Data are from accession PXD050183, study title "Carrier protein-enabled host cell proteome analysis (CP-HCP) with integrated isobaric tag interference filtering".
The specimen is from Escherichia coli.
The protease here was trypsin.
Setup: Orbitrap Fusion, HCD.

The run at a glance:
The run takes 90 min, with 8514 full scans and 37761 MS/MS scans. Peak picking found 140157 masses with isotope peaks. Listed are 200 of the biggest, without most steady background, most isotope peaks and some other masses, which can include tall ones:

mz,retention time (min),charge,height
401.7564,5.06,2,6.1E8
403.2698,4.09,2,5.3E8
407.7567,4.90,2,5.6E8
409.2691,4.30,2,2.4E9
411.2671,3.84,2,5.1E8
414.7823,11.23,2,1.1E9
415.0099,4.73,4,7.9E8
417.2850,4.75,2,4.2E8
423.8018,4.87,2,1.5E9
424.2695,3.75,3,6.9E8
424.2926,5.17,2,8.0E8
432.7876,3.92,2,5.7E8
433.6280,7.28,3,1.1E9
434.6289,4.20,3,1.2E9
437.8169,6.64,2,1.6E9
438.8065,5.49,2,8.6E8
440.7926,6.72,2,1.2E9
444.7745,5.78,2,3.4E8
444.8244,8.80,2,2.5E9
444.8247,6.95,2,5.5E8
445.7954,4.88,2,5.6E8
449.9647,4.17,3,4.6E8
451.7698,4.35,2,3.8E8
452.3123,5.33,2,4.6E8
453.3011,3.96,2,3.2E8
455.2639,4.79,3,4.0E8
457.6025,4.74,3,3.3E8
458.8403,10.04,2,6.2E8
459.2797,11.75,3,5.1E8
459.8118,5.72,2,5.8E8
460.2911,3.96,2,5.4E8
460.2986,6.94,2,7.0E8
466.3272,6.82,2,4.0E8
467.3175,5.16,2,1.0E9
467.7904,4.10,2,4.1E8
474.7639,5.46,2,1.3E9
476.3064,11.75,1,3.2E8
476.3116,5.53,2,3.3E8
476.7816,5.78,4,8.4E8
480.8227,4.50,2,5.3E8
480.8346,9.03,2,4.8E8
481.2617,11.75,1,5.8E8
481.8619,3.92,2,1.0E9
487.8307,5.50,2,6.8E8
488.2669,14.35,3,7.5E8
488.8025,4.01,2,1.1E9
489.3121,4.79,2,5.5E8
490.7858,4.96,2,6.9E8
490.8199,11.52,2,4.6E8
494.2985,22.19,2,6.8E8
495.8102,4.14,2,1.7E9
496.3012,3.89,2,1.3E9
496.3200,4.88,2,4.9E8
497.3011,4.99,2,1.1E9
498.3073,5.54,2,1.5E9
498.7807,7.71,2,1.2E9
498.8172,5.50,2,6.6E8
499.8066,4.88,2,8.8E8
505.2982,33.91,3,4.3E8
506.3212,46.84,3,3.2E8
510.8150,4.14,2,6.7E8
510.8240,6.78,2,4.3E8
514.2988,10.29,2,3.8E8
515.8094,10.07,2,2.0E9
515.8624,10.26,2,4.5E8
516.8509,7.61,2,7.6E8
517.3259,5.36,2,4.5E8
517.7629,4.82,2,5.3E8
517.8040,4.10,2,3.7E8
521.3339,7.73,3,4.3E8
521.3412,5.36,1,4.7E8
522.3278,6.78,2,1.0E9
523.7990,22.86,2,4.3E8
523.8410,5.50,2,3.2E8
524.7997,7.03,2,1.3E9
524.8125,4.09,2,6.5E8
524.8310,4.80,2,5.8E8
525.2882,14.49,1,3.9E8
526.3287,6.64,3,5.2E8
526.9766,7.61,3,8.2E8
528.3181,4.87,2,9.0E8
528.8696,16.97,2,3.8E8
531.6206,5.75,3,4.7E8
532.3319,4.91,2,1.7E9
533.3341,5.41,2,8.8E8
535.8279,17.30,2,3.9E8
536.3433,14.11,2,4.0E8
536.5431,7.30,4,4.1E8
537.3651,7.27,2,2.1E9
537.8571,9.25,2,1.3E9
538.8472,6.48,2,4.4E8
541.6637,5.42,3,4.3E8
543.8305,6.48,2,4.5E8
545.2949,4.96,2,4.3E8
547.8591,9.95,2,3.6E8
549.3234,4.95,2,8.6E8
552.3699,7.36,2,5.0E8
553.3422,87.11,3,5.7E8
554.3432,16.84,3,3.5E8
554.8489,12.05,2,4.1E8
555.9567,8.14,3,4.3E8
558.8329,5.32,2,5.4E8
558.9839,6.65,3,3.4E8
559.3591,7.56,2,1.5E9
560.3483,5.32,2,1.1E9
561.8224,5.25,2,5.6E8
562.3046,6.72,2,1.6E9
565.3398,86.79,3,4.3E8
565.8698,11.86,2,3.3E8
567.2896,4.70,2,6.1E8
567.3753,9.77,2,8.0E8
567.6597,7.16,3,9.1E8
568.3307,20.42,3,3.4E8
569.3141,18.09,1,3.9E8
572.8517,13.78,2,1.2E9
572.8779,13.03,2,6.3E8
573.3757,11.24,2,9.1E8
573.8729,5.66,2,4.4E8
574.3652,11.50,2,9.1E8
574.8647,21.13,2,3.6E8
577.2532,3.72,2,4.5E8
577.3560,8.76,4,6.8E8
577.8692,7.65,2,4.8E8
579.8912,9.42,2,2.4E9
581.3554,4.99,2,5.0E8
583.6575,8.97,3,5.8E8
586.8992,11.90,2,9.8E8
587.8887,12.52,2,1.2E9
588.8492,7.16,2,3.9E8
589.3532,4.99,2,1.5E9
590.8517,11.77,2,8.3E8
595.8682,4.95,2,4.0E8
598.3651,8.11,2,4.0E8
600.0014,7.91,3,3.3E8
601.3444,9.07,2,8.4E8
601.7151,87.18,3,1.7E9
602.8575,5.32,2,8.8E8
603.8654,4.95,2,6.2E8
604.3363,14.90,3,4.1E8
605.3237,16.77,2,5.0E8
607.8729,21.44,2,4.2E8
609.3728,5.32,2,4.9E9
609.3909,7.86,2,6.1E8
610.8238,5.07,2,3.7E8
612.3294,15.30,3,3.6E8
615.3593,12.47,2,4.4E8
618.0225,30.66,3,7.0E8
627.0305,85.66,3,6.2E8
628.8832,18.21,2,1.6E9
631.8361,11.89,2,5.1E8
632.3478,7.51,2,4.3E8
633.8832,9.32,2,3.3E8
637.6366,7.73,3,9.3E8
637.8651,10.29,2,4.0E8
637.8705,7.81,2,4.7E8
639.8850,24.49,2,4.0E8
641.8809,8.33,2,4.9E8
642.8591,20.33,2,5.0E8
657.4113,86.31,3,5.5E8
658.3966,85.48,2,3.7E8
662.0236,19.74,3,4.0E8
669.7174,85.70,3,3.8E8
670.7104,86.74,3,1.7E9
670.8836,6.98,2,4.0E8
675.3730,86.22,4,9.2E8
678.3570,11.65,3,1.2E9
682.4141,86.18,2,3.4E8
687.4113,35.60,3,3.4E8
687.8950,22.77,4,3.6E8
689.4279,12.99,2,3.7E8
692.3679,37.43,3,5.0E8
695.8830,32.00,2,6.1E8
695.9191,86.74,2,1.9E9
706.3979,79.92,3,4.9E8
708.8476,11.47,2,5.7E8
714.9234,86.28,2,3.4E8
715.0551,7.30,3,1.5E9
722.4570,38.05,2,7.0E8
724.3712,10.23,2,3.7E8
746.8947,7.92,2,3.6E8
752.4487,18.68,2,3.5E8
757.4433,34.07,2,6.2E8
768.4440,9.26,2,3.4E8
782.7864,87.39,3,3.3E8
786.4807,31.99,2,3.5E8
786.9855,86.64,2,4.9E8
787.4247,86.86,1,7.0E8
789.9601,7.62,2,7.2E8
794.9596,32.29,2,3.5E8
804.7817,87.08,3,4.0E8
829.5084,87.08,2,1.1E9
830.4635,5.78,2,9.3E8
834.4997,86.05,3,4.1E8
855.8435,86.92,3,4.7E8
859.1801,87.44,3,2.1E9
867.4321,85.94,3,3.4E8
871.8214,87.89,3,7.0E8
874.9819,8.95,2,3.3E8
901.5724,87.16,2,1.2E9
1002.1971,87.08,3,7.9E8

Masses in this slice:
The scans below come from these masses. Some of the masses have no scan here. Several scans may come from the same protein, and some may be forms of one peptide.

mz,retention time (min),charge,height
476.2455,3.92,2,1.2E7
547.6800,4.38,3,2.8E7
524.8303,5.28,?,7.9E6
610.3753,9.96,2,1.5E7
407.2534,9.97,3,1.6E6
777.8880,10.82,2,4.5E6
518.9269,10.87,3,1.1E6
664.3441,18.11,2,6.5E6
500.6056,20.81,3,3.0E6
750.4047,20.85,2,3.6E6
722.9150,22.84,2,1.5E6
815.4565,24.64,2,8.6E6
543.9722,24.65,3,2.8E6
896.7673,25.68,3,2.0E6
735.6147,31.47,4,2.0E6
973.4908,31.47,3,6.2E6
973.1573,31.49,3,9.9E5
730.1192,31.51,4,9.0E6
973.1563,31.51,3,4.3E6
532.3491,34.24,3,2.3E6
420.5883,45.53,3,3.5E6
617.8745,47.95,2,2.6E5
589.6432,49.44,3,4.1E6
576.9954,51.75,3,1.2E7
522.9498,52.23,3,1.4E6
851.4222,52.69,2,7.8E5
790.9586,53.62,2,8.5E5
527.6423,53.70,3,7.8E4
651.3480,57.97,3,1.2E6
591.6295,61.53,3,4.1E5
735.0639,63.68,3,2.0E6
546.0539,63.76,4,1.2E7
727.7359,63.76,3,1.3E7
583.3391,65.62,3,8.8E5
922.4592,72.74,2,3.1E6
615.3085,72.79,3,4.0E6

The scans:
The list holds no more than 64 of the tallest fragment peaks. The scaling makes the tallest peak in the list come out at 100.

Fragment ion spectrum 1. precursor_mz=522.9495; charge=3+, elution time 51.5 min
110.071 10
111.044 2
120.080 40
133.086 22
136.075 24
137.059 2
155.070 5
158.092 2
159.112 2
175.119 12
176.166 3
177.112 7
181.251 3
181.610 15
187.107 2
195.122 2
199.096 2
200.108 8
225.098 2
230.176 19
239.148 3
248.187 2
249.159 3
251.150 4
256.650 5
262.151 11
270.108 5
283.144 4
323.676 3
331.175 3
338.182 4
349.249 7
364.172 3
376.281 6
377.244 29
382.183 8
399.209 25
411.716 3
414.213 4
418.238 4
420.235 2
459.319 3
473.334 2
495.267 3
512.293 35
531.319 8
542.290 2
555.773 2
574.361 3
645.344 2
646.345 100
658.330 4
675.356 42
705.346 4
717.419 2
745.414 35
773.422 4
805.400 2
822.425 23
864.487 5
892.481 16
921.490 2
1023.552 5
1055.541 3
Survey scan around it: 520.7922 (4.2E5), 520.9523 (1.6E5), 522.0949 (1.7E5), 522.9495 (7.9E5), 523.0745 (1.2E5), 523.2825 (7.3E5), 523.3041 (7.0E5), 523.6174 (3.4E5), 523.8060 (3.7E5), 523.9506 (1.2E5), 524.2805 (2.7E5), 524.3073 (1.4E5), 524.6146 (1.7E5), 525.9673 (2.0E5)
Annotated peaks:
y1+ +R 175.119
y2+ +S 262.151
y3+ +H 399.209
y3++ 200.108
y4+ +L 512.293
y4++ 256.650
y5+ +Y 675.356
y5++ 338.182
y6+ +F 822.425
y6++ 411.716
y7+ +V 921.490
b4+ 646.345
b5+ +V 745.414
b6+ +F 892.481
b7+ +Y 1055.541
y1-NH3+ 158.092
y3-NH3+ 382.183
y4-NH3+ 495.267
y5-NH3+ 658.330
y6-NH3+ 805.400
HS internal 225.098
LH internal 251.150
PGD internal 270.108
YLH internal 414.213
Imm-H 110.071
Imm-F 120.080
Imm-Y 136.075
Rank 1: (+229.16)-FPGDVFYLHSR (99%)

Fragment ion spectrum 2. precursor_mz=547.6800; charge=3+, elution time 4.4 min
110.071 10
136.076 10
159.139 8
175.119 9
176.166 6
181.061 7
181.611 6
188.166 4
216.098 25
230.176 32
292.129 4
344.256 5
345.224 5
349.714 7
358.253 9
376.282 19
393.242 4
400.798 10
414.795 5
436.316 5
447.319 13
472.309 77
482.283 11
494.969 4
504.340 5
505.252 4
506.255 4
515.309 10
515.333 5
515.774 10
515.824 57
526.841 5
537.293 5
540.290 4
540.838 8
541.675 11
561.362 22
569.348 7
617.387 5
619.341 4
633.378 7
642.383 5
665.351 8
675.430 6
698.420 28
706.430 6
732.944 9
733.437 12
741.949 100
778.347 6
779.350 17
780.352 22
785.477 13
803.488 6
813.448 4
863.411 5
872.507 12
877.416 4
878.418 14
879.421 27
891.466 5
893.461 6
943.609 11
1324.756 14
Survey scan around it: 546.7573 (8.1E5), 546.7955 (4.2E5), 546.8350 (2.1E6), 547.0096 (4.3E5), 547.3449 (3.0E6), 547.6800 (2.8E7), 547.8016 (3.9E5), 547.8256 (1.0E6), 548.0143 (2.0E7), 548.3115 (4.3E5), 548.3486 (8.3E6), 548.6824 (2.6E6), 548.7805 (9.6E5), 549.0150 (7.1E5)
Annotated peaks:
y1+ +K(+229.16) 376.282
y2+ +Q 504.340
y3+ +G 561.362
y4+ +H 698.420
y4++ 349.714
y5+ +D 813.448
b2++ +(+229.16)-K(+229.16)Q 358.253
b3++ +L 414.795
b4+ +D 943.609
b4++ 472.309
b5++ +H 540.838
b6++ +G 569.348
b7++ +Q 633.378
precursor-H2O+++ 541.675
Imm-H 110.071
Rank 1: (+229.16)-K(+229.16)QLDHGQK(+229.16) (99%)

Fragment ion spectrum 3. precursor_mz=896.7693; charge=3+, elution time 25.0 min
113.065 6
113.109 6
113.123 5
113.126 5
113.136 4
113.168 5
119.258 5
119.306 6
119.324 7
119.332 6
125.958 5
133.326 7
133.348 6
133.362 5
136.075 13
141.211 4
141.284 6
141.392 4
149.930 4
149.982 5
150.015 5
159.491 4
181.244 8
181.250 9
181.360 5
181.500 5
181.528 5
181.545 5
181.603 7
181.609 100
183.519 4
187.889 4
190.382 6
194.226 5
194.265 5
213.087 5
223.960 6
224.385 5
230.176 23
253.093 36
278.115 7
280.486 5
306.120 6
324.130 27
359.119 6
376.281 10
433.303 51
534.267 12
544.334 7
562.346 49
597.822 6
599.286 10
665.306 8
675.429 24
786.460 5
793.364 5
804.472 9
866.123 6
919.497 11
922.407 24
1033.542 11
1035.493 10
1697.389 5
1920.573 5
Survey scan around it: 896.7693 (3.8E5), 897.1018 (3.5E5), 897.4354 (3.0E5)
Annotated peaks:
y1+ +K(+229.16) 376.281
y2+ +G 433.303
y3+ +E 562.346
y4+ +I 675.429
y5+ +E 804.472
y6+ +D 919.497
y7+ +N 1033.542
b2+ +DH 253.093
b3+ +A 324.130
b5+ +PL 534.267
b6+ +M 665.306
b7+ +Q 793.364
b8+ +E 922.407
b9+ +I 1035.493
y3-H2O+ 544.334
y5-H2O+ 786.460
b3-H2O+ 306.120
YN internal 278.115
NDE internal 359.119
PLMQE internal 599.286
Imm-Y 136.075
Rank 1: DHAPLMQEINQTGGYNDEIEGK(+229.16) (99%)

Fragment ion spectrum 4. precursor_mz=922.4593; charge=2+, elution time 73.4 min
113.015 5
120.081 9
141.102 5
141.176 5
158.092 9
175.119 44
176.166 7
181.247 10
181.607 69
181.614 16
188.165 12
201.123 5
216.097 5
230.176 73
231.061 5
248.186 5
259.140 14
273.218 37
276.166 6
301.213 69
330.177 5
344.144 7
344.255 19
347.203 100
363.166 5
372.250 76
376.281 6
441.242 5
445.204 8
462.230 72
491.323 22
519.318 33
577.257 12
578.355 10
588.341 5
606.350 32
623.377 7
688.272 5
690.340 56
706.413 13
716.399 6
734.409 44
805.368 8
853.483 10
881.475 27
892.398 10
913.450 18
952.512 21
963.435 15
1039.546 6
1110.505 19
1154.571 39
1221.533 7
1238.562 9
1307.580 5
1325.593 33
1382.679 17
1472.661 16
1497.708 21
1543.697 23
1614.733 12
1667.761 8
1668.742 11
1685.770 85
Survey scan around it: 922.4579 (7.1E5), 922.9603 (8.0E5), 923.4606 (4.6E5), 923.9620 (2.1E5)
Annotated peaks:
y1+ +R 175.119
y2+ +T 276.166
y3+ +A 347.203
y4+ +D 462.230
y5+ +D 577.257
y6+ +L 690.340
y7+ +D 805.368
y8+ +S 892.398
y9+ +A 963.435
y10+ +F 1110.505
y11+ +Q 1238.562
y12+ +S 1325.593
y13+ +F 1472.661
y14+ +A 1543.697
b2+ +(+229.16)-AA 372.250
b3+ +F 519.318
b4+ +S 606.350
b5+ +Q 734.409
b6+ +F 881.475
b7+ +A 952.512
b8+ +S 1039.546
b9+ +D 1154.571
b11+ +LD 1382.679
b12+ +D 1497.708
y1-NH3+ 158.092
y2-NH3+ 259.140
y3-NH3+ 330.177
y4-NH3+ 445.204
y11-NH3+ 1221.533
y12-H2O+ 1307.580
b4-H2O+ 588.341
b5-H2O+ 716.399
a3+ 491.323
a5+ 706.413
precursor-H2O++ 913.450
SQ internal 216.097
DD internal 231.061
DLD internal 344.144
FSQ internal 363.166
Imm-F 120.081
Rank 1: (+229.16)-AAFSQFASDLDDATR (99%)

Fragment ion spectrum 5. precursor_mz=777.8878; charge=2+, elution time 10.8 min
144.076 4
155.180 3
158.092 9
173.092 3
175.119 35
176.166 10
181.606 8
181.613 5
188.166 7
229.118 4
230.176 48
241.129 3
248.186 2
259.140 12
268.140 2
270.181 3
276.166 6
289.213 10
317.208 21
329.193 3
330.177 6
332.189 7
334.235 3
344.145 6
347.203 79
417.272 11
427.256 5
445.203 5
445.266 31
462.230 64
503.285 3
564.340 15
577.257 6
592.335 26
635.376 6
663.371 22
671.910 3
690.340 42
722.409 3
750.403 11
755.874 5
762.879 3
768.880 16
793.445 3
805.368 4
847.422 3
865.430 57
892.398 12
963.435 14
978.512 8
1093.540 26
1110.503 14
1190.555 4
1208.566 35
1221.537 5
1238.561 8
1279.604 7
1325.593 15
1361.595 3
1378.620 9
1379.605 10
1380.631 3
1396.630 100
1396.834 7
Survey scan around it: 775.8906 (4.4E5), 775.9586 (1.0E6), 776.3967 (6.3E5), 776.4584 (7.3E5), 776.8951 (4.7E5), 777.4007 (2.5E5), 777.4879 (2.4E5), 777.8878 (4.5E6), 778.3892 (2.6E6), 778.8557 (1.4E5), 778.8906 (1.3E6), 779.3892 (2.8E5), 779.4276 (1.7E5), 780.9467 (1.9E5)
Against scan 4, this peptide measures about 289.14 Da lighter. The peaks in common include scan 4's y4+, y5+, y6+, y7+, y8+, y9+, y10+ and y11+. Shifted by that mass: scan 4's b4+ to 317.208 (b1+ here), b5+ to 445.266 (b2+ here), b6+ to 592.335 (b3+ here), b7+ to 663.371 (b4+ here), b8+ to 750.403 (b5+ here).
Annotated peaks:
y1+ +R 175.119
y2+ +T 276.166
y3+ +A 347.203
y4+ +D 462.230
y5+ +D 577.257
y6+ +L 690.340
y7+ +D 805.368
y8+ +S 892.398
y9+ +A 963.435
y10+ +F 1110.503
y11+ +Q 1238.561
b1+ +(+229.16)-S 317.208
b2+ +Q 445.266
b3+ +F 592.335
b4+ +A 663.371
b5+ +S 750.403
b6+ +D 865.430
b7+ +L 978.512
b8+ +D 1093.540
b9+ +D 1208.566
b10+ +A 1279.604
b11+ +T 1380.631
y1-NH3+ 158.092
y2-NH3+ 259.140
y3-H2O+ 329.193
y3-NH3+ 330.177
y4-NH3+ 445.203
y11-NH3+ 1221.537
b2-H2O+ 427.256
b6-H2O+ 847.422
b9-H2O+ 1190.555
a2+ 417.272
a3+ 564.340
precursor-H2O++ 768.880
AT internal 173.092
DL internal 229.118
DLD internal 344.145
Rank 1: (+229.16)-SQFASDLDDATR (99%)

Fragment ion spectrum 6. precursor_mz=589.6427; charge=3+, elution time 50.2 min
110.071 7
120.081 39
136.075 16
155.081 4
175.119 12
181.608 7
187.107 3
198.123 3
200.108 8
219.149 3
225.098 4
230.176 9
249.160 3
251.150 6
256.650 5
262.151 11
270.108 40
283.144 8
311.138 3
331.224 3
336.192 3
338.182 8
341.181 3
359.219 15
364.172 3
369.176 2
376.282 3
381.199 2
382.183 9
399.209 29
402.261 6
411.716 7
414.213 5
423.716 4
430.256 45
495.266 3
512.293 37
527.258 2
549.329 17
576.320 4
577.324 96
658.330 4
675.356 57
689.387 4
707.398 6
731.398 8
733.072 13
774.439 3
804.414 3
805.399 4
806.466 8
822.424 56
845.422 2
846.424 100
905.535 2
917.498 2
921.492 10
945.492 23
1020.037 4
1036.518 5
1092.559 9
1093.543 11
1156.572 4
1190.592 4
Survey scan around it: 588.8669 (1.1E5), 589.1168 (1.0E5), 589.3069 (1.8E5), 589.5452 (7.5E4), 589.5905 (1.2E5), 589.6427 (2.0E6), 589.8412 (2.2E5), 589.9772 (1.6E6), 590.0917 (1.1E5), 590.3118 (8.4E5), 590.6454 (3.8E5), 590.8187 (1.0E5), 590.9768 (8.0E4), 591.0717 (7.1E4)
Relative to scan 1, the neutral mass is about 200.08 Da heavier. The peaks in common include that scan's y3++, y4+, y4++, y5+, y5++, y6+, y6++ and y7+. Shifted by that mass: that scan's b4+ to 846.424 (b6+ here), b5+ to 945.492 (b7+ here), b6+ to 1092.559 (b8+ here).
Annotated peaks:
y1+ +R 175.119
y2+ +S 262.151
y3+ +H 399.209
y3++ 200.108
y4+ +L 512.293
y4++ 256.650
y5+ +Y 675.356
y5++ 338.182
y6+ +F 822.424
y6++ 411.716
y7+ +V 921.492
y8+ +D 1036.518
y9+ +G 1093.543
y10+ +P 1190.592
b5+ 731.398
b6+ +D 846.424
b7+ +V 945.492
b8+ +F 1092.559
y3-H2O+ 381.199
y3-NH3+ 382.183
y4-NH3+ 495.266
y5-NH3+ 658.330
y6-H2O+ 804.414
y6-NH3+ 805.399
a7+ 917.498
PG internal 155.081
HS internal 225.098
LH internal 251.150
PGD internal 270.108
FY-CO internal 283.144
FY internal 311.138
PGDV internal 369.176
YLH internal 414.213
Imm-H 110.071
Imm-F 120.081
Imm-Y 136.075
Rank 1: (+229.16)-EAFPGDVFYLHSR (99%)

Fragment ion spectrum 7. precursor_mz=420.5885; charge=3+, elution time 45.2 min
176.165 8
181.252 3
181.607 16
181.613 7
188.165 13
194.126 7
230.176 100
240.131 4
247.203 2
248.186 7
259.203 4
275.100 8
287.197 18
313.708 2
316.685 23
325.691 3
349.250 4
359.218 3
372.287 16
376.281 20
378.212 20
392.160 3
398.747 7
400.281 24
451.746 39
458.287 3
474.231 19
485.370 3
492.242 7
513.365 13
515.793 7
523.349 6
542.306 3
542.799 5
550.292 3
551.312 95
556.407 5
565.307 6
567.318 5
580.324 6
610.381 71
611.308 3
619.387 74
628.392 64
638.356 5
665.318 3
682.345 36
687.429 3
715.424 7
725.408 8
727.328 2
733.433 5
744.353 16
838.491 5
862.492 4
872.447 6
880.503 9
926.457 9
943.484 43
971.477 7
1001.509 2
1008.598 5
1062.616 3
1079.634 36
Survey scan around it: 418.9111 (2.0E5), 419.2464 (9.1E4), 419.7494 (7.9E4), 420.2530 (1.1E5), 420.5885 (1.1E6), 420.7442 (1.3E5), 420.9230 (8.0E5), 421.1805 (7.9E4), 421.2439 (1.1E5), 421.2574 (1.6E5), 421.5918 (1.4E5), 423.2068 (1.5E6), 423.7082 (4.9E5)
Annotated peaks: none
Rank 1: unassigned

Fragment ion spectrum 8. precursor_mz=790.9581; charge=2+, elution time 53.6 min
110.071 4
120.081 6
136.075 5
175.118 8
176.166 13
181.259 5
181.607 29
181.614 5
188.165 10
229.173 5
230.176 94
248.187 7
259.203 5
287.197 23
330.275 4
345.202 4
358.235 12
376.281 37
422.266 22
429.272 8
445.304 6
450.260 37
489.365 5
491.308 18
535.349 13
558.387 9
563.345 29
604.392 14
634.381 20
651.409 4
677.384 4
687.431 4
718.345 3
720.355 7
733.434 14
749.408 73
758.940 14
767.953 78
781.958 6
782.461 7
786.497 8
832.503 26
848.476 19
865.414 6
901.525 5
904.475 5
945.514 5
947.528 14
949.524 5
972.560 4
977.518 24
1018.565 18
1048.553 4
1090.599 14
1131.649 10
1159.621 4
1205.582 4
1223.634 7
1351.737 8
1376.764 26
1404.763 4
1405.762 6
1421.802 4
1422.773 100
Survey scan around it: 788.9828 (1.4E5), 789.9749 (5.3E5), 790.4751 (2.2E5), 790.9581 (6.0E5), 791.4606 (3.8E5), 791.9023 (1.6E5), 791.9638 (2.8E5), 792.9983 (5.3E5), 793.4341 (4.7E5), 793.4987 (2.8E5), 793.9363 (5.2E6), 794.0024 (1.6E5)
Annotated peaks:
y1+ +K(+229.16) 376.281
y2+ +S(+27.99) 491.308
y3+ +L 604.392
y4+ +E 733.434
y5+ +V 832.503
y6+ +D 947.528
y7+ +A 1018.565
y8+ +L 1131.649
b1+ +(+229.16)-G 287.197
b2+ +Y 450.260
b3+ +L 563.345
b4+ +A 634.381
b5+ +D 749.408
b6+ +V 848.476
b7+ +E 977.518
b8+ +L 1090.599
a1+ 259.203
a2+ 422.266
a3+ 535.349
a7+ 949.524
precursor-H2O++ 781.958
Imm-Y 136.075
precursor-H2O++ M+1 782.461
Rank 1: (+229.16)-GYLADVELS(+27.99)K(+229.16) (90%)

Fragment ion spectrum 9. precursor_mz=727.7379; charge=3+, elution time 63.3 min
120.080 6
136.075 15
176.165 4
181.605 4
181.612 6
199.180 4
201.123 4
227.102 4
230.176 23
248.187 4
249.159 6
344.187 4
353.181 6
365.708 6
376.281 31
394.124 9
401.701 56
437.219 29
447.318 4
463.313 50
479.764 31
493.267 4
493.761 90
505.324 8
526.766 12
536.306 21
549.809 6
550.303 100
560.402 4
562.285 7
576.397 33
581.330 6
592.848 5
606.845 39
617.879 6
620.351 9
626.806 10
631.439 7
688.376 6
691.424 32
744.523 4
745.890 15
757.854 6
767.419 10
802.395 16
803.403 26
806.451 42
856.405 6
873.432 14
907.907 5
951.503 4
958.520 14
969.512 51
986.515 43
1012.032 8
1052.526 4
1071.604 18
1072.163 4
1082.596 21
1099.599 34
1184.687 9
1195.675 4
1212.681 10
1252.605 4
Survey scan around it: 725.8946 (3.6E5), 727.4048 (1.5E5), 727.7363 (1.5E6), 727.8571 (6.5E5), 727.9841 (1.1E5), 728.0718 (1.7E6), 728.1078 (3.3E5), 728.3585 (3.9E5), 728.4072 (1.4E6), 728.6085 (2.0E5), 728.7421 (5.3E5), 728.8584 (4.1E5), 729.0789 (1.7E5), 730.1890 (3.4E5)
Annotated peaks:
y1+ +K(+229.16) 376.281
y2+ +S 463.313
y3+ +L 576.397
y4+ +D 691.424
y5+ +D 806.451
y6+ +Y 969.512
y7+ +I 1082.596
y8+ +I 1195.675
b4++ 344.187
b5+ +D 802.395
b5++ 401.701
b6+ +A 873.432
b6++ 437.219
b7+ +L 986.515
b7++ 493.761
b8+ +I 1099.599
b8++ 550.303
b9+ +I 1212.681
b9++ 606.845
b10++ +Y 688.376
b11++ +D 745.890
b12++ +D 803.403
y6-H2O+ 951.503
b6-NH3+ 856.405
a7+ 958.520
a8+ 1071.604
a9+ 1184.687
LS internal 201.123
YDD internal 394.124
Imm-Y 136.075
Rank 1: (+229.16)-DRGEDALIIYDDLSK(+229.16) (99%)

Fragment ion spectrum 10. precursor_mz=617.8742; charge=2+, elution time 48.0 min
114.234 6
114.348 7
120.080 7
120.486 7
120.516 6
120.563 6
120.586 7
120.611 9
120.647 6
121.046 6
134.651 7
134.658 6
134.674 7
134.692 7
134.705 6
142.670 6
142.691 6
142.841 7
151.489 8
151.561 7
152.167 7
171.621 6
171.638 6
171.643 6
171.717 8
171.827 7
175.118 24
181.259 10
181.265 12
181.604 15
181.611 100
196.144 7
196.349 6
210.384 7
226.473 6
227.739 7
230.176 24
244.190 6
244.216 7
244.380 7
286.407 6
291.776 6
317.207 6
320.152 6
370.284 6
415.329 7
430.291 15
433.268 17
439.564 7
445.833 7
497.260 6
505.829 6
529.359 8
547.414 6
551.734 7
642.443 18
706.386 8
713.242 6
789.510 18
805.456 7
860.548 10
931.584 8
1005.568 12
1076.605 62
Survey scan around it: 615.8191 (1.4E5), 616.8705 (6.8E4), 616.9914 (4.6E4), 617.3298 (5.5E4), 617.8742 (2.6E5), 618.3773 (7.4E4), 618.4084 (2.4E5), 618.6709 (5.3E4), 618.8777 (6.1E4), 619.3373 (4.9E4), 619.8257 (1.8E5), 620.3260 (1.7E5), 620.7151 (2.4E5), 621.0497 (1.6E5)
Annotated peaks:
y1+ +R 175.118
y6+ 706.386
y7+ +V 805.456
b1+ +(+229.16)-S 317.207
b2+ +L 430.291
b3+ +V 529.359
b4+ +L 642.443
b5+ +F 789.510
b6+ +A 860.548
b7+ +A 931.584
Imm-F 120.080
Rank 1: (+229.16)-SLVLFAAER (99%)

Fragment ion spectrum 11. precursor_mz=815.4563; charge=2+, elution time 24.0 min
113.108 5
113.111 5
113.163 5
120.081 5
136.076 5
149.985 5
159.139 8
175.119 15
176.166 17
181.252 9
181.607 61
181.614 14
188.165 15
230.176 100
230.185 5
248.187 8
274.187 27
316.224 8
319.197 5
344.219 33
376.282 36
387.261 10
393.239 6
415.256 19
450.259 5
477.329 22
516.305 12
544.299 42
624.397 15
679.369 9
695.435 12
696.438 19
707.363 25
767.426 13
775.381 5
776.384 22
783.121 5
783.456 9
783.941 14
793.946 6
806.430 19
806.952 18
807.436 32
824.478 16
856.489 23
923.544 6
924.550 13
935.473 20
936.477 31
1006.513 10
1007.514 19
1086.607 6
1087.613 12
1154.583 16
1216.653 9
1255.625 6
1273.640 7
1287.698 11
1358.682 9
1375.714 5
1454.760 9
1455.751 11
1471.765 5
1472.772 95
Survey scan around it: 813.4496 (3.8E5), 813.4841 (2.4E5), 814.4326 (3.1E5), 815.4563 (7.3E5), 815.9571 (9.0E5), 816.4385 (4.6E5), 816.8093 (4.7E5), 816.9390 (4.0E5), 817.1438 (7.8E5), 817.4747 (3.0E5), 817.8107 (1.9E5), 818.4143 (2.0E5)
Annotated peaks:
y1+ +K(+229.16) 376.282
y2+ +T 477.329
y3+ +F 624.397
y4+ +A 695.435
y5+ +E 824.478
y6+ +V 923.544
y7+ +Y 1086.607
b1+ +(+229.16)-N 344.219
b2+ +A 415.256
b3+ +E 544.299
b4+ +Y 707.363
b5+ +V 806.430
b6+ +E 935.473
b7+ +A 1006.513
a1+ 316.224
a2+ 387.261
a3+ 516.305
a4+ 679.369
precursor-NH3++ 806.952
Imm-F 120.081
Imm-Y 136.076
Rank 1: (+229.16)-NAEYVEAFTK(+229.16) (99%)

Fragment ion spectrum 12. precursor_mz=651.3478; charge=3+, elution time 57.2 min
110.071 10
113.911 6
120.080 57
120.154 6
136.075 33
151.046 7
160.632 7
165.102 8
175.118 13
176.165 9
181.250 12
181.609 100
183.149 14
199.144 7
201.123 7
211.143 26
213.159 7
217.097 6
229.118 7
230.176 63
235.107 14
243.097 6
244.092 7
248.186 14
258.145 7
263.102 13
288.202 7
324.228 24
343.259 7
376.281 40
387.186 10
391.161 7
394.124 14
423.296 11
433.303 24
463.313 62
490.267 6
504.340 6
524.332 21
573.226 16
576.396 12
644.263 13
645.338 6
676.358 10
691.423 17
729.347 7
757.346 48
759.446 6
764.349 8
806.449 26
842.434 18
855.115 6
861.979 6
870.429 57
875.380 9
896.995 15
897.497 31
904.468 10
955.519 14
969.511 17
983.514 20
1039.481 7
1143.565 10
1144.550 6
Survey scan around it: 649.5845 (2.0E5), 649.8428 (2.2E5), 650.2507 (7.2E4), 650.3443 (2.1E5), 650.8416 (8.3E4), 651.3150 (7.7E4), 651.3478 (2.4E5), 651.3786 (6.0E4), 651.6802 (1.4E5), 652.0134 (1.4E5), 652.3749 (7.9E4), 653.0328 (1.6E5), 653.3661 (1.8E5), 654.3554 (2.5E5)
Against scan 9, this peptide measures about 229.17 Da lighter. Shared peaks include scan 9's y1+, y2+, y3+, y4+, y5+ and y6+. Shifted by that mass: that scan's b5+ to 573.226, b6+ to 644.263, b7+ to 757.346, b8+ to 870.429, b9+ to 983.514.
Annotated peaks:
y1+ +K(+229.16) 376.281
y2+ +S 463.313
y3+ +L 576.396
y4+ +D 691.423
y5+ +D 806.449
y6+ +Y 969.511
b5+ 573.226
b6+ +A 644.263
b7+ +L 757.346
b8+ +I 870.429
b9+ +I 983.514
a8+ 842.434
a9+ 955.519
precursor-H2O+++ 645.338
YDD internal 394.124
Imm-Y 136.075
Rank 1: DRGEDALIIYDDLSK(+229.16) (99%)

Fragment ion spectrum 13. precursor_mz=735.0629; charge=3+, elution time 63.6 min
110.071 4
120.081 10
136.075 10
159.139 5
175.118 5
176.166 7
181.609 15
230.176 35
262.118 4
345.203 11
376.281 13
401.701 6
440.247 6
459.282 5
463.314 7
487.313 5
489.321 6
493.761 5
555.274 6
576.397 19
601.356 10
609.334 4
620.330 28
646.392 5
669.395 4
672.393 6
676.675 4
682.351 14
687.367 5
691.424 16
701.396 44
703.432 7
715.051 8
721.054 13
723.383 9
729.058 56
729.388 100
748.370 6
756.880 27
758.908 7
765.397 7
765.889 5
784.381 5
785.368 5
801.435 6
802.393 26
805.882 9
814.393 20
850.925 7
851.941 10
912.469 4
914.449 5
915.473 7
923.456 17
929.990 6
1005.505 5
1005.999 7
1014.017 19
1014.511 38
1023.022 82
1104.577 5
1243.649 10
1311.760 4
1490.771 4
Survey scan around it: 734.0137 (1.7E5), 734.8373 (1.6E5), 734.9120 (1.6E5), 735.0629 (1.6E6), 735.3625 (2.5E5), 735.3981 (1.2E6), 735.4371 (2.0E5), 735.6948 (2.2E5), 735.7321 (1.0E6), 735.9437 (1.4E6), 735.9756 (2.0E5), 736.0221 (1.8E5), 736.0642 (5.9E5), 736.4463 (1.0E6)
Relative to scan 9, this peptide measures about 21.97 Da heavier. Recurring here: that scan's b5+, b5++, b7++, y1+, y2+, y3+ and y4+. Shifted by that mass, divided by the ion's charge: scan 9's b11++ to 756.880, b12++ to 814.393, y7+ to 1104.577.
Annotated peaks:
y1+ +K(+229.16) 376.281
y2+ +S 463.314
y3+ +L 576.397
y4+ +D 691.424
y7+ +IYD(+21.98) 1104.577
y8++ +I 609.334
y10++ +AL 701.396
y11++ +D 758.908
y13++ +GE 851.941
y14++ +R 929.990
y14+++ 620.330
b1+ +(+229.16)-D 345.203
b4+ +RGE 687.367
b5+ +D 802.393
b5++ 401.701
b7++ +AL 493.761
b11++ 756.880
b12++ +D 814.393
b14++ +LS 914.449
b5-H2O+ 784.381
b5-NH3+ 785.368
b11-NH3++ 748.370
b12-NH3++ 805.882
precursor-H2O+++ 729.058
precursor-NH3+++ 729.388
Imm-Y 136.075
Rank 1: (+229.16)-DRGEDALIIYDDLSK(+229.16) + a sodium ion in place of a proton (+21.982 Da) (site open) (90%)

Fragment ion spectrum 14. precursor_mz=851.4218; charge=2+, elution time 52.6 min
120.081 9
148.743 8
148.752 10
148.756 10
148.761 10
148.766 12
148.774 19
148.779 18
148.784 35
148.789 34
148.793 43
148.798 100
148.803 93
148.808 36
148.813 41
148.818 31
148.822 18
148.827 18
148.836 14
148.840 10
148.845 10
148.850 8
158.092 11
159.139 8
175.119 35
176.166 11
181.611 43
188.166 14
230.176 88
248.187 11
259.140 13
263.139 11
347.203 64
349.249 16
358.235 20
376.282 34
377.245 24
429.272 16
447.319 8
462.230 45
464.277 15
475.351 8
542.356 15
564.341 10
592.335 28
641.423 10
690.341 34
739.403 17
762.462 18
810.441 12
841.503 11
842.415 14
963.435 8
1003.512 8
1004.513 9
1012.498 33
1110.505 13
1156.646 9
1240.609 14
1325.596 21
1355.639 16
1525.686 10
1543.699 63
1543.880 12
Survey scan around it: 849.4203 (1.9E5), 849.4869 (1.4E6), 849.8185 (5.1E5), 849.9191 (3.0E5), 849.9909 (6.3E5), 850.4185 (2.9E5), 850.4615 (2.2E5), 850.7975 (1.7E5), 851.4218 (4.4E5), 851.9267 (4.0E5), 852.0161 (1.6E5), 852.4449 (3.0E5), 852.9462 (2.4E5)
Against scan 4, the neutral mass is about 142.08 Da lighter. Shared peaks include scan 4's y1+, y3+, y4+, y6+, y9+, y10+ and y12+. Shifted by that mass: scan 4's b3+ to 377.245 (b1+ here), b4+ to 464.277 (b2+ here), b5+ to 592.335 (b3+ here), b6+ to 739.403 (b4+ here), b7+ to 810.441 (b5+ here).
Annotated peaks:
y1+ +R 175.119
y3+ +AT 347.203
y4+ +D 462.230
y6+ +LD 690.341
y9+ +ASD 963.435
y10+ +F 1110.505
y12+ +SQ 1325.596
b1+ +(+229.16)-F 377.245
b2+ +S 464.277
b3+ +Q 592.335
b4+ +F 739.403
b5+ +A 810.441
b7+ +SD 1012.498
b9+ +LD 1240.609
b10+ +D 1355.639
y1-NH3+ 158.092
y2-NH3+ 259.140
a1+ 349.249
a3+ 564.341
precursor-H2O++ 842.415
Imm-F 120.081
Rank 1: (+229.16)-FSQFASDLDDATR (99%)

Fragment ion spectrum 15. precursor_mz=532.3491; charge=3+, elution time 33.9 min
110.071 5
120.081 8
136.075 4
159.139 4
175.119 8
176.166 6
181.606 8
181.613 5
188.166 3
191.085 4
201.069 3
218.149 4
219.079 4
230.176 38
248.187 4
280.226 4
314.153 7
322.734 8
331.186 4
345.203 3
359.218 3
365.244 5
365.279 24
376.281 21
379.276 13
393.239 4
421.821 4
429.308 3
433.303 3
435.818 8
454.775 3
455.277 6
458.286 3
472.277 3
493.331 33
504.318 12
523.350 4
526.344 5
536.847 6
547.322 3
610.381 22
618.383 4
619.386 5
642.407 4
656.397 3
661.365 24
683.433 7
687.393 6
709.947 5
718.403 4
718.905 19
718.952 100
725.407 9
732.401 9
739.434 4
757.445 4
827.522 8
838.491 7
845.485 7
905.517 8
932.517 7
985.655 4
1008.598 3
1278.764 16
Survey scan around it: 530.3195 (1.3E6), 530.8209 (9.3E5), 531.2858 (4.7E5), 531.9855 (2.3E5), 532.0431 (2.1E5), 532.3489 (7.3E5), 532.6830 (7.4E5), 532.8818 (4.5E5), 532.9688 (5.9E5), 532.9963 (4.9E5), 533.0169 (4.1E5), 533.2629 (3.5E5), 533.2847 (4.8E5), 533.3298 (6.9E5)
Annotated peaks:
y1+ +K(+229.16) 376.281
y2+ +F 523.350
y3+ +S 610.381
y4+ +D 725.407
y5+ +L 838.491
y7+ +GI 1008.598
b2++ +(+229.16)-K(+229.16)G 322.734
b3++ +I 379.276
b4++ +L 435.818
b5+ +D 985.655
b5++ 493.331
b6++ +S 536.847
precursor-H2O+++ 526.344
Imm-F 120.081
Rank 1: (+229.16)-K(+229.16)GILDSFK(+229.16) (99%)

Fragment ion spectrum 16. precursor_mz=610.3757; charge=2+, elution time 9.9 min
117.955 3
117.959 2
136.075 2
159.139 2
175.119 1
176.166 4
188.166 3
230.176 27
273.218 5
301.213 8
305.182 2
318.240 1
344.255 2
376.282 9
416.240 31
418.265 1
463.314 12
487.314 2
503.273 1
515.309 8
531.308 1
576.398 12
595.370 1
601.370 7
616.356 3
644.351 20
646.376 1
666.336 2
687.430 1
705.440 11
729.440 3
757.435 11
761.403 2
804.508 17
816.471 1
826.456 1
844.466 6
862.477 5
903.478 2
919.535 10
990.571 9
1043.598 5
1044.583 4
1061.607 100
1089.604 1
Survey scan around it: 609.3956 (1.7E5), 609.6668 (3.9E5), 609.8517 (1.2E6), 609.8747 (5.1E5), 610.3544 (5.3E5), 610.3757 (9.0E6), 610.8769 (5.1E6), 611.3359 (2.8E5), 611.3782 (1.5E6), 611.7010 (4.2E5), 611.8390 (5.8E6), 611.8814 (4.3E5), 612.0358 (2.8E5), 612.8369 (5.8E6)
Annotated peaks:
y1+ +K(+229.16) 376.282
y2+ +S 463.314
y3+ +L 576.398
y4+ +E 705.440
y5+ +V 804.508
y6+ +D 919.535
b1+ +(+229.16)-A 301.213
b2+ +D 416.240
b3+ +V 515.309
b4+ +E 644.351
b5+ +L 757.435
b6+ +S 844.466
y4-H2O+ 687.430
b6-H2O+ 826.456
a1+ 273.218
a3+ 487.314
a4+ 616.356
a5+ 729.440
a6+ 816.471
precursor-H2O++ 601.370
Rank 1: (+229.16)-ADVELSK(+229.16) (99%)

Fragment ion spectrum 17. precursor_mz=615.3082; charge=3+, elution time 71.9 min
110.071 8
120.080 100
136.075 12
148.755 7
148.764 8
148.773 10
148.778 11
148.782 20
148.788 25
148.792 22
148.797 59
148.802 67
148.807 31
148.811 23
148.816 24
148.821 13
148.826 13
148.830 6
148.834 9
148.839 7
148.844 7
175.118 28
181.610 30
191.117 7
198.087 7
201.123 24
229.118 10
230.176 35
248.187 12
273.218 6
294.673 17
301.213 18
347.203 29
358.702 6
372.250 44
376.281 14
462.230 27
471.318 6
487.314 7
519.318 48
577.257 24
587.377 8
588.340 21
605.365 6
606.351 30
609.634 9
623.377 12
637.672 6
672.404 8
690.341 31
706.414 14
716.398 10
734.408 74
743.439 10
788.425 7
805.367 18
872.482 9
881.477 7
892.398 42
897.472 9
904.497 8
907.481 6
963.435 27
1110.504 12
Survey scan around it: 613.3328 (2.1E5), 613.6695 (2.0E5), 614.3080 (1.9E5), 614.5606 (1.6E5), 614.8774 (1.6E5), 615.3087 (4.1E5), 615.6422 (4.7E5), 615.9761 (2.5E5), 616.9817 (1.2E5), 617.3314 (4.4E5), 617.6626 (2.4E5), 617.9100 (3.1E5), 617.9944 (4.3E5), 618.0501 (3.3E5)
Same neutral mass as scan 4, at another charge, but 2 min earlier. Recurring here: that scan's y3+, y4+, y5+, y6+, y7+, y8+, y9+ and y10+.
Annotated peaks:
y1+ +R 175.118
y3+ +AT 347.203
y4+ +D 462.230
y5+ +D 577.257
y6+ +L 690.341
y7+ +D 805.367
y8+ +S 892.398
y9+ +A 963.435
y10+ +F 1110.504
b5+ 734.408
b6+ +F 881.477
b5-H2O+ 716.398
precursor-NH3+++ 609.634
DL-CO internal 201.123
DL internal 229.118
Imm-F 120.080
Rank 1: (+229.16)-AAFSQFASDLDDATR (99%)

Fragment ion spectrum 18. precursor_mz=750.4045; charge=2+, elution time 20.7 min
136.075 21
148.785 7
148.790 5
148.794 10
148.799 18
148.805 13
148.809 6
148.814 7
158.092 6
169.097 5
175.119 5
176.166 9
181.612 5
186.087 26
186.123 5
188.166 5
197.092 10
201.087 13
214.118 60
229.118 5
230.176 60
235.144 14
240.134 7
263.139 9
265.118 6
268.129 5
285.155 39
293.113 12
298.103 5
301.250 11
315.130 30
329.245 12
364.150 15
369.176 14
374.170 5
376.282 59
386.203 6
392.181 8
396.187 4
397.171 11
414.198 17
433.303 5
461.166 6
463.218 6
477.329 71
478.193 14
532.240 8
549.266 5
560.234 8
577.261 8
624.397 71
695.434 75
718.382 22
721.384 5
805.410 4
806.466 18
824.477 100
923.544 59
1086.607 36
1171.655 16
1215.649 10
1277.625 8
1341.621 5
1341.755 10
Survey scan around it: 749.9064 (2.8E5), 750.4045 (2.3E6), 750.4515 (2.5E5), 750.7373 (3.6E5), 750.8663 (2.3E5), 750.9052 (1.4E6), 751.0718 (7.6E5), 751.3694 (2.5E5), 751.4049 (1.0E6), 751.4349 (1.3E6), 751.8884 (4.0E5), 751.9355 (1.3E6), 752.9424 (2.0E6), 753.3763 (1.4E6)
Compared with scan 11, the neutral mass is about 130.10 Da lighter. The peaks in common include that scan's y1+, y2+, y3+, y4+, y5+, y6+ and y7+. Shifted by that mass: scan 11's b1+ to 214.118 (b2+ here), b2+ to 285.155 (b3+ here), b3+ to 414.198 (b4+ here), b4+ to 577.261 (b5+ here).
Annotated peaks:
y1+ +K(+229.16) 376.282
y2+ +T 477.329
y3+ +F 624.397
y4+ +A 695.434
y5+ +E 824.477
y6+ +V 923.544
y7+ +Y 1086.607
y8+ +E 1215.649
b2+ +VN 214.118
b3+ +A 285.155
b4+ +E 414.198
b5+ +Y 577.261
y5-H2O+ 806.466
b2-NH3+ 197.092
b3-NH3+ 268.129
b4-H2O+ 396.187
b4-NH3+ 397.171
b5-NH3+ 560.234
a2+ 186.123
a4+ 386.203
a5+ 549.266
NA-CO internal 158.092
NA internal 186.087
AE internal 201.087
VE internal 229.118
YV-CO internal 235.144
YV internal 263.139
EY-CO internal 265.118
EY internal 293.113
NAE internal 315.130
AEY internal 364.150
EYV-H2O internal 374.170
EYV internal 392.181
AEYV internal 463.218
NAEY internal 478.193
Imm-Y 136.075
Rank 1: VNAEYVEAFTK(+229.16) (99%)

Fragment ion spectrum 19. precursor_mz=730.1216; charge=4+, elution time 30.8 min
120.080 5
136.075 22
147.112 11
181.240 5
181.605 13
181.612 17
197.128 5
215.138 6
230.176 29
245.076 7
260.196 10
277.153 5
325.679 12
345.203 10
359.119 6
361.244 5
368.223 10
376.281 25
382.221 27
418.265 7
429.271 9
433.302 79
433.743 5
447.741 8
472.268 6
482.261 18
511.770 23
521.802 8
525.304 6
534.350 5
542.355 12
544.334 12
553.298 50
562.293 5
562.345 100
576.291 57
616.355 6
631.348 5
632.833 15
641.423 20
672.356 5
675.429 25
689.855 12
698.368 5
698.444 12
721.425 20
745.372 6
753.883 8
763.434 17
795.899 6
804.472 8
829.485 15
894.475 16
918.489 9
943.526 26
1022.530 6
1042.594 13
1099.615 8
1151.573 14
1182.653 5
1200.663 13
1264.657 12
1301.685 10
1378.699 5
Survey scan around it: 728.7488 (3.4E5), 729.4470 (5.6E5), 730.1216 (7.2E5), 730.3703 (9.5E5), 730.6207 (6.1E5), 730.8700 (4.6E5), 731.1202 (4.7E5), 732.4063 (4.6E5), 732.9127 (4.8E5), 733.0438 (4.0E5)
Against scan 3, this peptide measures about 229.17 Da heavier. The peaks in common include that scan's y1+, y2+, y3+, y4+ and y5+. Moved by the same mass: that scan's b2+ to 482.261, b3+ to 553.298, b5+ to 763.434, b6+ to 894.475, b7+ to 1022.530.
Annotated peaks:
y1+ +K(+229.16) 376.281
y2+ +G 433.302
y3+ +E 562.345
y4+ +I 675.429
y5+ +E 804.472
b1+ +(+229.16)-D 345.203
b2+ +H 482.261
b3+ +A 553.298
b3++ 277.153
b4++ +P 325.679
b5+ +L 763.434
b5++ 382.221
b6+ +M 894.475
b6++ 447.741
b7+ +Q 1022.530
b7++ 511.770
b8+ +E 1151.573
b8++ 576.291
b9+ +I 1264.657
b9++ 632.833
b10+ +N 1378.699
b10++ 689.855
b11++ +Q 753.883
y3-H2O+ 544.334
b11-NH3++ 745.372
b12-NH3++ 795.899
a3+ 525.304
DE internal 245.076
NDE internal 359.119
Imm-Y 136.075
Rank 1: (+229.16)-DHAPLMQEINQTGGYNDEIEGK(+229.16) (99%)

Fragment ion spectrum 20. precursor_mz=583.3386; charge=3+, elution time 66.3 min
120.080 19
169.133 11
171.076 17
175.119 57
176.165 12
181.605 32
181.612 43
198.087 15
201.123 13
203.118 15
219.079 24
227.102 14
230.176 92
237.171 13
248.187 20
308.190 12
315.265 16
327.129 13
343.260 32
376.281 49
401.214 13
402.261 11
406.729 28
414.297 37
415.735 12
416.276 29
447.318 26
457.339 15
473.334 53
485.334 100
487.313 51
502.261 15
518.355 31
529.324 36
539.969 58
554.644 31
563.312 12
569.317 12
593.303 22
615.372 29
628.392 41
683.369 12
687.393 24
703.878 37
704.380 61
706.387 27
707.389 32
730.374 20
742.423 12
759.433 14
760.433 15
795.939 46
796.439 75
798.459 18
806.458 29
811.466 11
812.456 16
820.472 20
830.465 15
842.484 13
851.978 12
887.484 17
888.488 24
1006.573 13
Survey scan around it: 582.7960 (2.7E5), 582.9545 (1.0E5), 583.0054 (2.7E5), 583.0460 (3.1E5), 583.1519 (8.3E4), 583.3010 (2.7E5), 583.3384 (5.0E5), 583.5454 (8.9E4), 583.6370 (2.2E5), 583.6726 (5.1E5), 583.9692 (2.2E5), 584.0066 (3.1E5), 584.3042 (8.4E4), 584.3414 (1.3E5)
Against scan 10, this peptide measures about 513.26 Da heavier. Recurring here: scan 10's y1+ and y6+. Shifted by that mass: scan 10's b1+ to 830.465 (b6+ here).
Annotated peaks:
y1+ +R 175.119
y5+ 593.303
y6+ +L 706.387
b2+ +(+229.16)-SV 416.276
b3+ +A 487.313
b4+ +Q 615.372
b6+ +QS 830.465
y13-H2O++ 707.389
b6-H2O+ 812.456
Imm-F 120.080
Rank 1: (+229.16)-SVAQQSLVLFAAER (99%)

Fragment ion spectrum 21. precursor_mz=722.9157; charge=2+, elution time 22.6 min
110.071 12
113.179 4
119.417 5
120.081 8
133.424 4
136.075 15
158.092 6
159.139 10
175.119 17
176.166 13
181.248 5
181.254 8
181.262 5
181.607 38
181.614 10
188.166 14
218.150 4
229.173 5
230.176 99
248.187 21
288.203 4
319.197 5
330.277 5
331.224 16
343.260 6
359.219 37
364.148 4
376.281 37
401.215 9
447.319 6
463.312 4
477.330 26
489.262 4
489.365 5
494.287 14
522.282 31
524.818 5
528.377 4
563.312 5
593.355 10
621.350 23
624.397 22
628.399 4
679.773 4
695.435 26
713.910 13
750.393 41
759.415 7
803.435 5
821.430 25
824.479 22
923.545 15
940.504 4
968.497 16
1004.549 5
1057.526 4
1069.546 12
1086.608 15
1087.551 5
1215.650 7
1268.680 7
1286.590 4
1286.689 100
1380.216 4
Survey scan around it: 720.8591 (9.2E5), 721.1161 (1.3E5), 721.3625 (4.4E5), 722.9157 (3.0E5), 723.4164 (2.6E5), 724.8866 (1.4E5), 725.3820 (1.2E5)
Relative to scan 18, this peptide measures about 54.98 Da lighter. The peaks in common include scan 18's y1+, y2+, y3+, y4+, y5+, y6+ and y7+. Shifted by that mass: scan 18's b4+ to 359.219 (b1+ here), b5+ to 522.282 (b2+ here).
Annotated peaks:
y1+ +K(+229.16) 376.281
y2+ +T 477.330
y3+ +F 624.397
y4+ +A 695.435
y5+ +E 824.479
y6+ +V 923.545
y7+ +Y 1086.608
b1+ +(+229.16)-E 359.219
b2+ +Y 522.282
b3+ +V 621.350
b4+ +E 750.393
b5+ +A 821.430
b6+ +F 968.497
b7+ +T 1069.546
b5-H2O+ 803.435
a1+ 331.224
a2+ 494.287
a3+ 593.355
a6+ 940.504
precursor-H2O++ 713.910
Imm-F 120.081
Imm-Y 136.075
Rank 1: (+229.16)-EYVEAFTK(+229.16) (99%)

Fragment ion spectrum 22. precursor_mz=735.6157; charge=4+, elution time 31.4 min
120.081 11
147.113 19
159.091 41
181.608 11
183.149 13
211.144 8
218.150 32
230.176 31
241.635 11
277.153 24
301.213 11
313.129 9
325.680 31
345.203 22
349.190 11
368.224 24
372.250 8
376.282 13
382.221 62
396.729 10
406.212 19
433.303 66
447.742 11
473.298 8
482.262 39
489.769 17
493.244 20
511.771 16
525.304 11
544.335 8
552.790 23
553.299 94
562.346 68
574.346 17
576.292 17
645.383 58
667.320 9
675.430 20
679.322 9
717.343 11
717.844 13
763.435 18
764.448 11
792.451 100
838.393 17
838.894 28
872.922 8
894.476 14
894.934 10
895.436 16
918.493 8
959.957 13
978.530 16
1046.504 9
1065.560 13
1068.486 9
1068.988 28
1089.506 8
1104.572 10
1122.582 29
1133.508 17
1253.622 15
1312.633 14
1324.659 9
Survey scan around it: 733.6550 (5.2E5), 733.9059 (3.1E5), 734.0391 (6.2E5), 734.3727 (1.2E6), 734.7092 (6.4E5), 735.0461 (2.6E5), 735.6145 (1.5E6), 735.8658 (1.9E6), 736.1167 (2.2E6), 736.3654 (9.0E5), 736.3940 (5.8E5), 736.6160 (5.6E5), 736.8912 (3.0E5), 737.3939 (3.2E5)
Compared with scan 19, the neutral mass is about 21.98 Da heavier. Recurring here: scan 19's b6+, b6++, b7++, b8++, y1+, y2+, y3+ and y4+.
Annotated peaks:
y1+ +K(+229.16) 376.282
y2+ +G 433.303
y3+ +E 562.346
y4+ +I 675.430
y11++ 717.343
y13++ +NQ 838.393
y14++ +I 894.934
b1+ +(+229.16)-D 345.203
b2+ +H 482.262
b2++ 241.635
b3+ +A 553.299
b3++ 277.153
b4++ +P 325.680
b5+ +L 763.435
b5++ 382.221
b6+ +M 894.476
b6++ 447.742
b7++ +Q 511.771
b8++ +E 576.292
b17++ 1068.486
y3-H2O+ 544.335
a3+ 525.304
PL-CO internal 183.149
PL internal 211.144
y11++ M+1 717.844
y13++ M+1 838.894
y14++ M+1 895.436
Rank 1: (+229.16)-DHAPLMQEINQTGGYNDEIEGK(+229.16) with a sodium ion in place of a proton (+21.982 Da) (unlocalised) (90%)

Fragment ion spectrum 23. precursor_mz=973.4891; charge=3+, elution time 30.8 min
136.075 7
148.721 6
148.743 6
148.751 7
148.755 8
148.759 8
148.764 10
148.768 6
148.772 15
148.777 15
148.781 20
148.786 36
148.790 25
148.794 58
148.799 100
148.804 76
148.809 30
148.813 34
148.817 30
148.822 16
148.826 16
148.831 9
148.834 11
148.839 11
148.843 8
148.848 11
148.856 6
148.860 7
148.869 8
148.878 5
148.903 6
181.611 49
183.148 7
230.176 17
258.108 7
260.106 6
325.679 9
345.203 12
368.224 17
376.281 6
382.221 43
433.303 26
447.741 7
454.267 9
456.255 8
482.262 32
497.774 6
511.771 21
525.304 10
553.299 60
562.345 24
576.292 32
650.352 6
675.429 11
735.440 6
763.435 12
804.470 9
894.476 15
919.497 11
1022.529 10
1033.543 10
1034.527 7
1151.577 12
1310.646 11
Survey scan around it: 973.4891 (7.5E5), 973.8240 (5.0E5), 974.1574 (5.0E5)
Annotated peaks:
y1+ +K(+229.16) 376.281
y2+ +G 433.303
y3+ +E 562.345
y4+ +I 675.429
y5+ +E 804.470
y6+ +D 919.497
y7+ +N 1033.543
y10+ +GGY 1310.646
b1+ +(+229.16)-D 345.203
b2+ +H 482.262
b3+ +A 553.299
b4+ +P 650.352
b4++ 325.679
b5+ +L 763.435
b5++ 382.221
b6+ +M 894.476
b6++ 447.741
b7+ +Q 1022.529
b7++ 511.771
b8+ +E 1151.577
b8++ 576.292
a2+ 454.267
a3+ 525.304
a5+ 735.440
Imm-Y 136.075
Rank 1: (+229.16)-DHAPLMQEINQTGGYNDEIEGK(+229.16) at M+1 (65%); else (+229.16)-DHAPLMQEIN(+0.98)QTGGYNDEIEGK(+229.16) (25%); else (+229.16)-DHAPLMQEINQ(+0.98)TGGYNDEIEGK(+229.16) (5%)

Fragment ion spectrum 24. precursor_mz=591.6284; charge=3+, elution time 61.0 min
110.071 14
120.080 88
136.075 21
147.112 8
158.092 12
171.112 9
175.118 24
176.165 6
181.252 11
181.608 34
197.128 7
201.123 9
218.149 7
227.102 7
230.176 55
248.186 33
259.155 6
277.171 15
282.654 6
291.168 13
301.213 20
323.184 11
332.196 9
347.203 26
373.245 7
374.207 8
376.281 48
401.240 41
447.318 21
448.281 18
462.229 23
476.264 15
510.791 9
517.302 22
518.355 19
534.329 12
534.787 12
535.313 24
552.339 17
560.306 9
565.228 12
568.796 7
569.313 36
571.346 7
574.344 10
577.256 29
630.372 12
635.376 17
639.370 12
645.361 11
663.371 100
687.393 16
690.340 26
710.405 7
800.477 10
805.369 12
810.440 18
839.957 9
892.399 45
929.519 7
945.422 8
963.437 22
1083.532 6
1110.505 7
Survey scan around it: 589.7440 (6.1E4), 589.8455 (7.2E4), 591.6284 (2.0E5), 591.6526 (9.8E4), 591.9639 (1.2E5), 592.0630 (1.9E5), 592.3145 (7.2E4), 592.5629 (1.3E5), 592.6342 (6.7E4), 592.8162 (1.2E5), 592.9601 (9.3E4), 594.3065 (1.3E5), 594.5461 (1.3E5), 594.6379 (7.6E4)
Compared with scan 14, the neutral mass is about 71.03 Da heavier. Recurring here: that scan's y1+, y3+, y4+, y6+, y9+ and y10+. Shifted by that mass: scan 14's b1+ to 448.281 (b2+ here), b2+ to 535.313 (b3+ here), b3+ to 663.371 (b4+ here), b4+ to 810.440 (b5+ here), b7+ to 1083.532 (b8+ here).
Annotated peaks:
y1+ +R 175.118
y3+ +AT 347.203
y4+ +D 462.229
y5+ +D 577.256
y6+ +L 690.340
y7+ +D 805.369
y8+ +S 892.399
y9+ +A 963.437
y10+ +F 1110.505
b2+ +(+229.16)-AF 448.281
b3+ +S 535.313
b4+ +Q 663.371
b5+ +F 810.440
b8+ +ASD 1083.532
y1-NH3+ 158.092
y9-H2O+ 945.422
b3-H2O+ 517.302
b4-H2O+ 645.361
Imm-F 120.080
Rank 1: (+229.16)-AFSQFASDLDDATR (99%)

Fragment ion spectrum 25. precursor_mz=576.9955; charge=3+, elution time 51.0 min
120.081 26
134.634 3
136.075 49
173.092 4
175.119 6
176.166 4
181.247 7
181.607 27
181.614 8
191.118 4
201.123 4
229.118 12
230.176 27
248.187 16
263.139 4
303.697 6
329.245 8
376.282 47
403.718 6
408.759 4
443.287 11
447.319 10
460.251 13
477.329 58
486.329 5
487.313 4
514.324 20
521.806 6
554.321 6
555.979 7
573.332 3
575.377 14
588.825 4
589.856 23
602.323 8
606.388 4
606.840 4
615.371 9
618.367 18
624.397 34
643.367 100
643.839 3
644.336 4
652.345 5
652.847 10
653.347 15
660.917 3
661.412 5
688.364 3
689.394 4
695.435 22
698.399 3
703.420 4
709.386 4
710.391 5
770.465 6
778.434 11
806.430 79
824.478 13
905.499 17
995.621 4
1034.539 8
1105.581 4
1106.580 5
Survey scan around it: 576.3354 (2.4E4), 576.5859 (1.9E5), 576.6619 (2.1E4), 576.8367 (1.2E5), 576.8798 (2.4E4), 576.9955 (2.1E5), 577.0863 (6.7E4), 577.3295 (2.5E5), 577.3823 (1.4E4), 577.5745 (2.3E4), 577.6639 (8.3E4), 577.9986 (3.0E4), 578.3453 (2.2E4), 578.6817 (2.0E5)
Against scan 18, the neutral mass is about 229.17 Da heavier. The peaks in common include that scan's y1+, y2+, y3+, y4+ and y5+. Shifted by that mass: scan 18's b2+ to 443.287, b3+ to 514.324, b4+ to 643.367, b5+ to 806.430.
Annotated peaks:
y1+ +K(+229.16) 376.282
y2+ +T 477.329
y3+ +F 624.397
y4+ +A 695.435
y5+ +E 824.478
b1+ +(+229.16)-V 329.245
b2+ +N 443.287
b3+ +A 514.324
b4+ +E 643.367
b5+ +Y 806.430
b6+ +V 905.499
b7+ +E 1034.539
b8+ +A 1105.581
y3-H2O+ 606.388
y3-H2O++ 303.697
a3+ 486.329
a4+ 615.371
a5+ 778.434
VE internal 229.118
Imm-F 120.081
Imm-Y 136.075
b8+ M+1 1106.580
Rank 1: (+229.16)-VNAEYVEAFTK(+229.16) (99%)

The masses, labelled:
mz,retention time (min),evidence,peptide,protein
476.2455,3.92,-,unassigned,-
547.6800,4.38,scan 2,(+229.16)-K(+229.16)QLDHGQK(+229.16),atpA
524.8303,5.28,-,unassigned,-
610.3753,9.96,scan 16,(+229.16)-ADVELSK(+229.16),atpA
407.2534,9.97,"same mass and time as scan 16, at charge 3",(+229.16)-ADVELSK(+229.16),atpA
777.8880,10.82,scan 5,(+229.16)-SQFASDLDDATR,atpA
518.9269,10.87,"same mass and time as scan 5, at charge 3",(+229.16)-SQFASDLDDATR,atpA
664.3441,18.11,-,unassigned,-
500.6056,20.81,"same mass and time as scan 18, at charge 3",VNAEYVEAFTK(+229.16),atpA
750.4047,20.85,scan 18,VNAEYVEAFTK(+229.16),atpA
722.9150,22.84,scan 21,(+229.16)-EYVEAFTK(+229.16),atpA
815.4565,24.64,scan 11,(+229.16)-NAEYVEAFTK(+229.16),atpA
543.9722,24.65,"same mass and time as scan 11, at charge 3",(+229.16)-NAEYVEAFTK(+229.16),atpA
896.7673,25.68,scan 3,DHAPLMQEINQTGGYNDEIEGK(+229.16),atpA
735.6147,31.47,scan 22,(+229.16)-DHAPLMQEINQTGGYNDEIEGK(+229.16) + a sodium ion in place of a proton (+21.982 Da) (site open),atpA
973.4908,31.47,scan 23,(+229.16)-DHAPLMQEINQTGGYNDEIEGK(+229.16) at M+1 (uncertain),atpA
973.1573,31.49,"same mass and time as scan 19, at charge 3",(+229.16)-DHAPLMQEINQTGGYNDEIEGK(+229.16),atpA
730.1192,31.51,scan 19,(+229.16)-DHAPLMQEINQTGGYNDEIEGK(+229.16),atpA
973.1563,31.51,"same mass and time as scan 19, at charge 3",(+229.16)-DHAPLMQEINQTGGYNDEIEGK(+229.16),atpA
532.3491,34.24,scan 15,(+229.16)-K(+229.16)GILDSFK(+229.16),atpA
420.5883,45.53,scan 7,unassigned,-
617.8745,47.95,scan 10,(+229.16)-SLVLFAAER,atpA
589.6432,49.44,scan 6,(+229.16)-EAFPGDVFYLHSR,atpA
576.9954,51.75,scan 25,(+229.16)-VNAEYVEAFTK(+229.16),atpA
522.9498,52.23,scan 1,(+229.16)-FPGDVFYLHSR,atpA
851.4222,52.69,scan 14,(+229.16)-FSQFASDLDDATR,atpA
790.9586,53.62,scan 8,(+229.16)-GYLADVELS(+27.99)K(+229.16),atpA
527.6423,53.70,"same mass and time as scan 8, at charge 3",(+229.16)-GYLADVELS(+27.99)K(+229.16),atpA
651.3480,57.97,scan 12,DRGEDALIIYDDLSK(+229.16),atpA
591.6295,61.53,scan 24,(+229.16)-AFSQFASDLDDATR,atpA
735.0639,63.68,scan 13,"(+229.16)-DRGEDALIIYDDLSK(+229.16) and a sodium ion in place of a proton (+21.982 Da), position not fixed by the fragments",atpA
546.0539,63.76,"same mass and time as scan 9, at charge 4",(+229.16)-DRGEDALIIYDDLSK(+229.16),atpA
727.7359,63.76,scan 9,(+229.16)-DRGEDALIIYDDLSK(+229.16),atpA
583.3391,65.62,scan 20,(+229.16)-SVAQQSLVLFAAER,atpA
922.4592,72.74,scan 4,(+229.16)-AAFSQFASDLDDATR,atpA
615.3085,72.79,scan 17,(+229.16)-AAFSQFASDLDDATR,atpA

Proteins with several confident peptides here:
- Scans 1, 2, 3, 4, 5, 6, 8, 9, 10, 11, 12, 13, 14, 15, 16, 17, 18, 19, 20, 21, 22, 23, 24 and 25: 17 peptides of ATP synthase subunit alpha (atpA, P0ABB2). These scans cover residues 251-265, 284-296, 304-314, 404-426, 440-463, 478-499 and 501-508 of its 513 residues.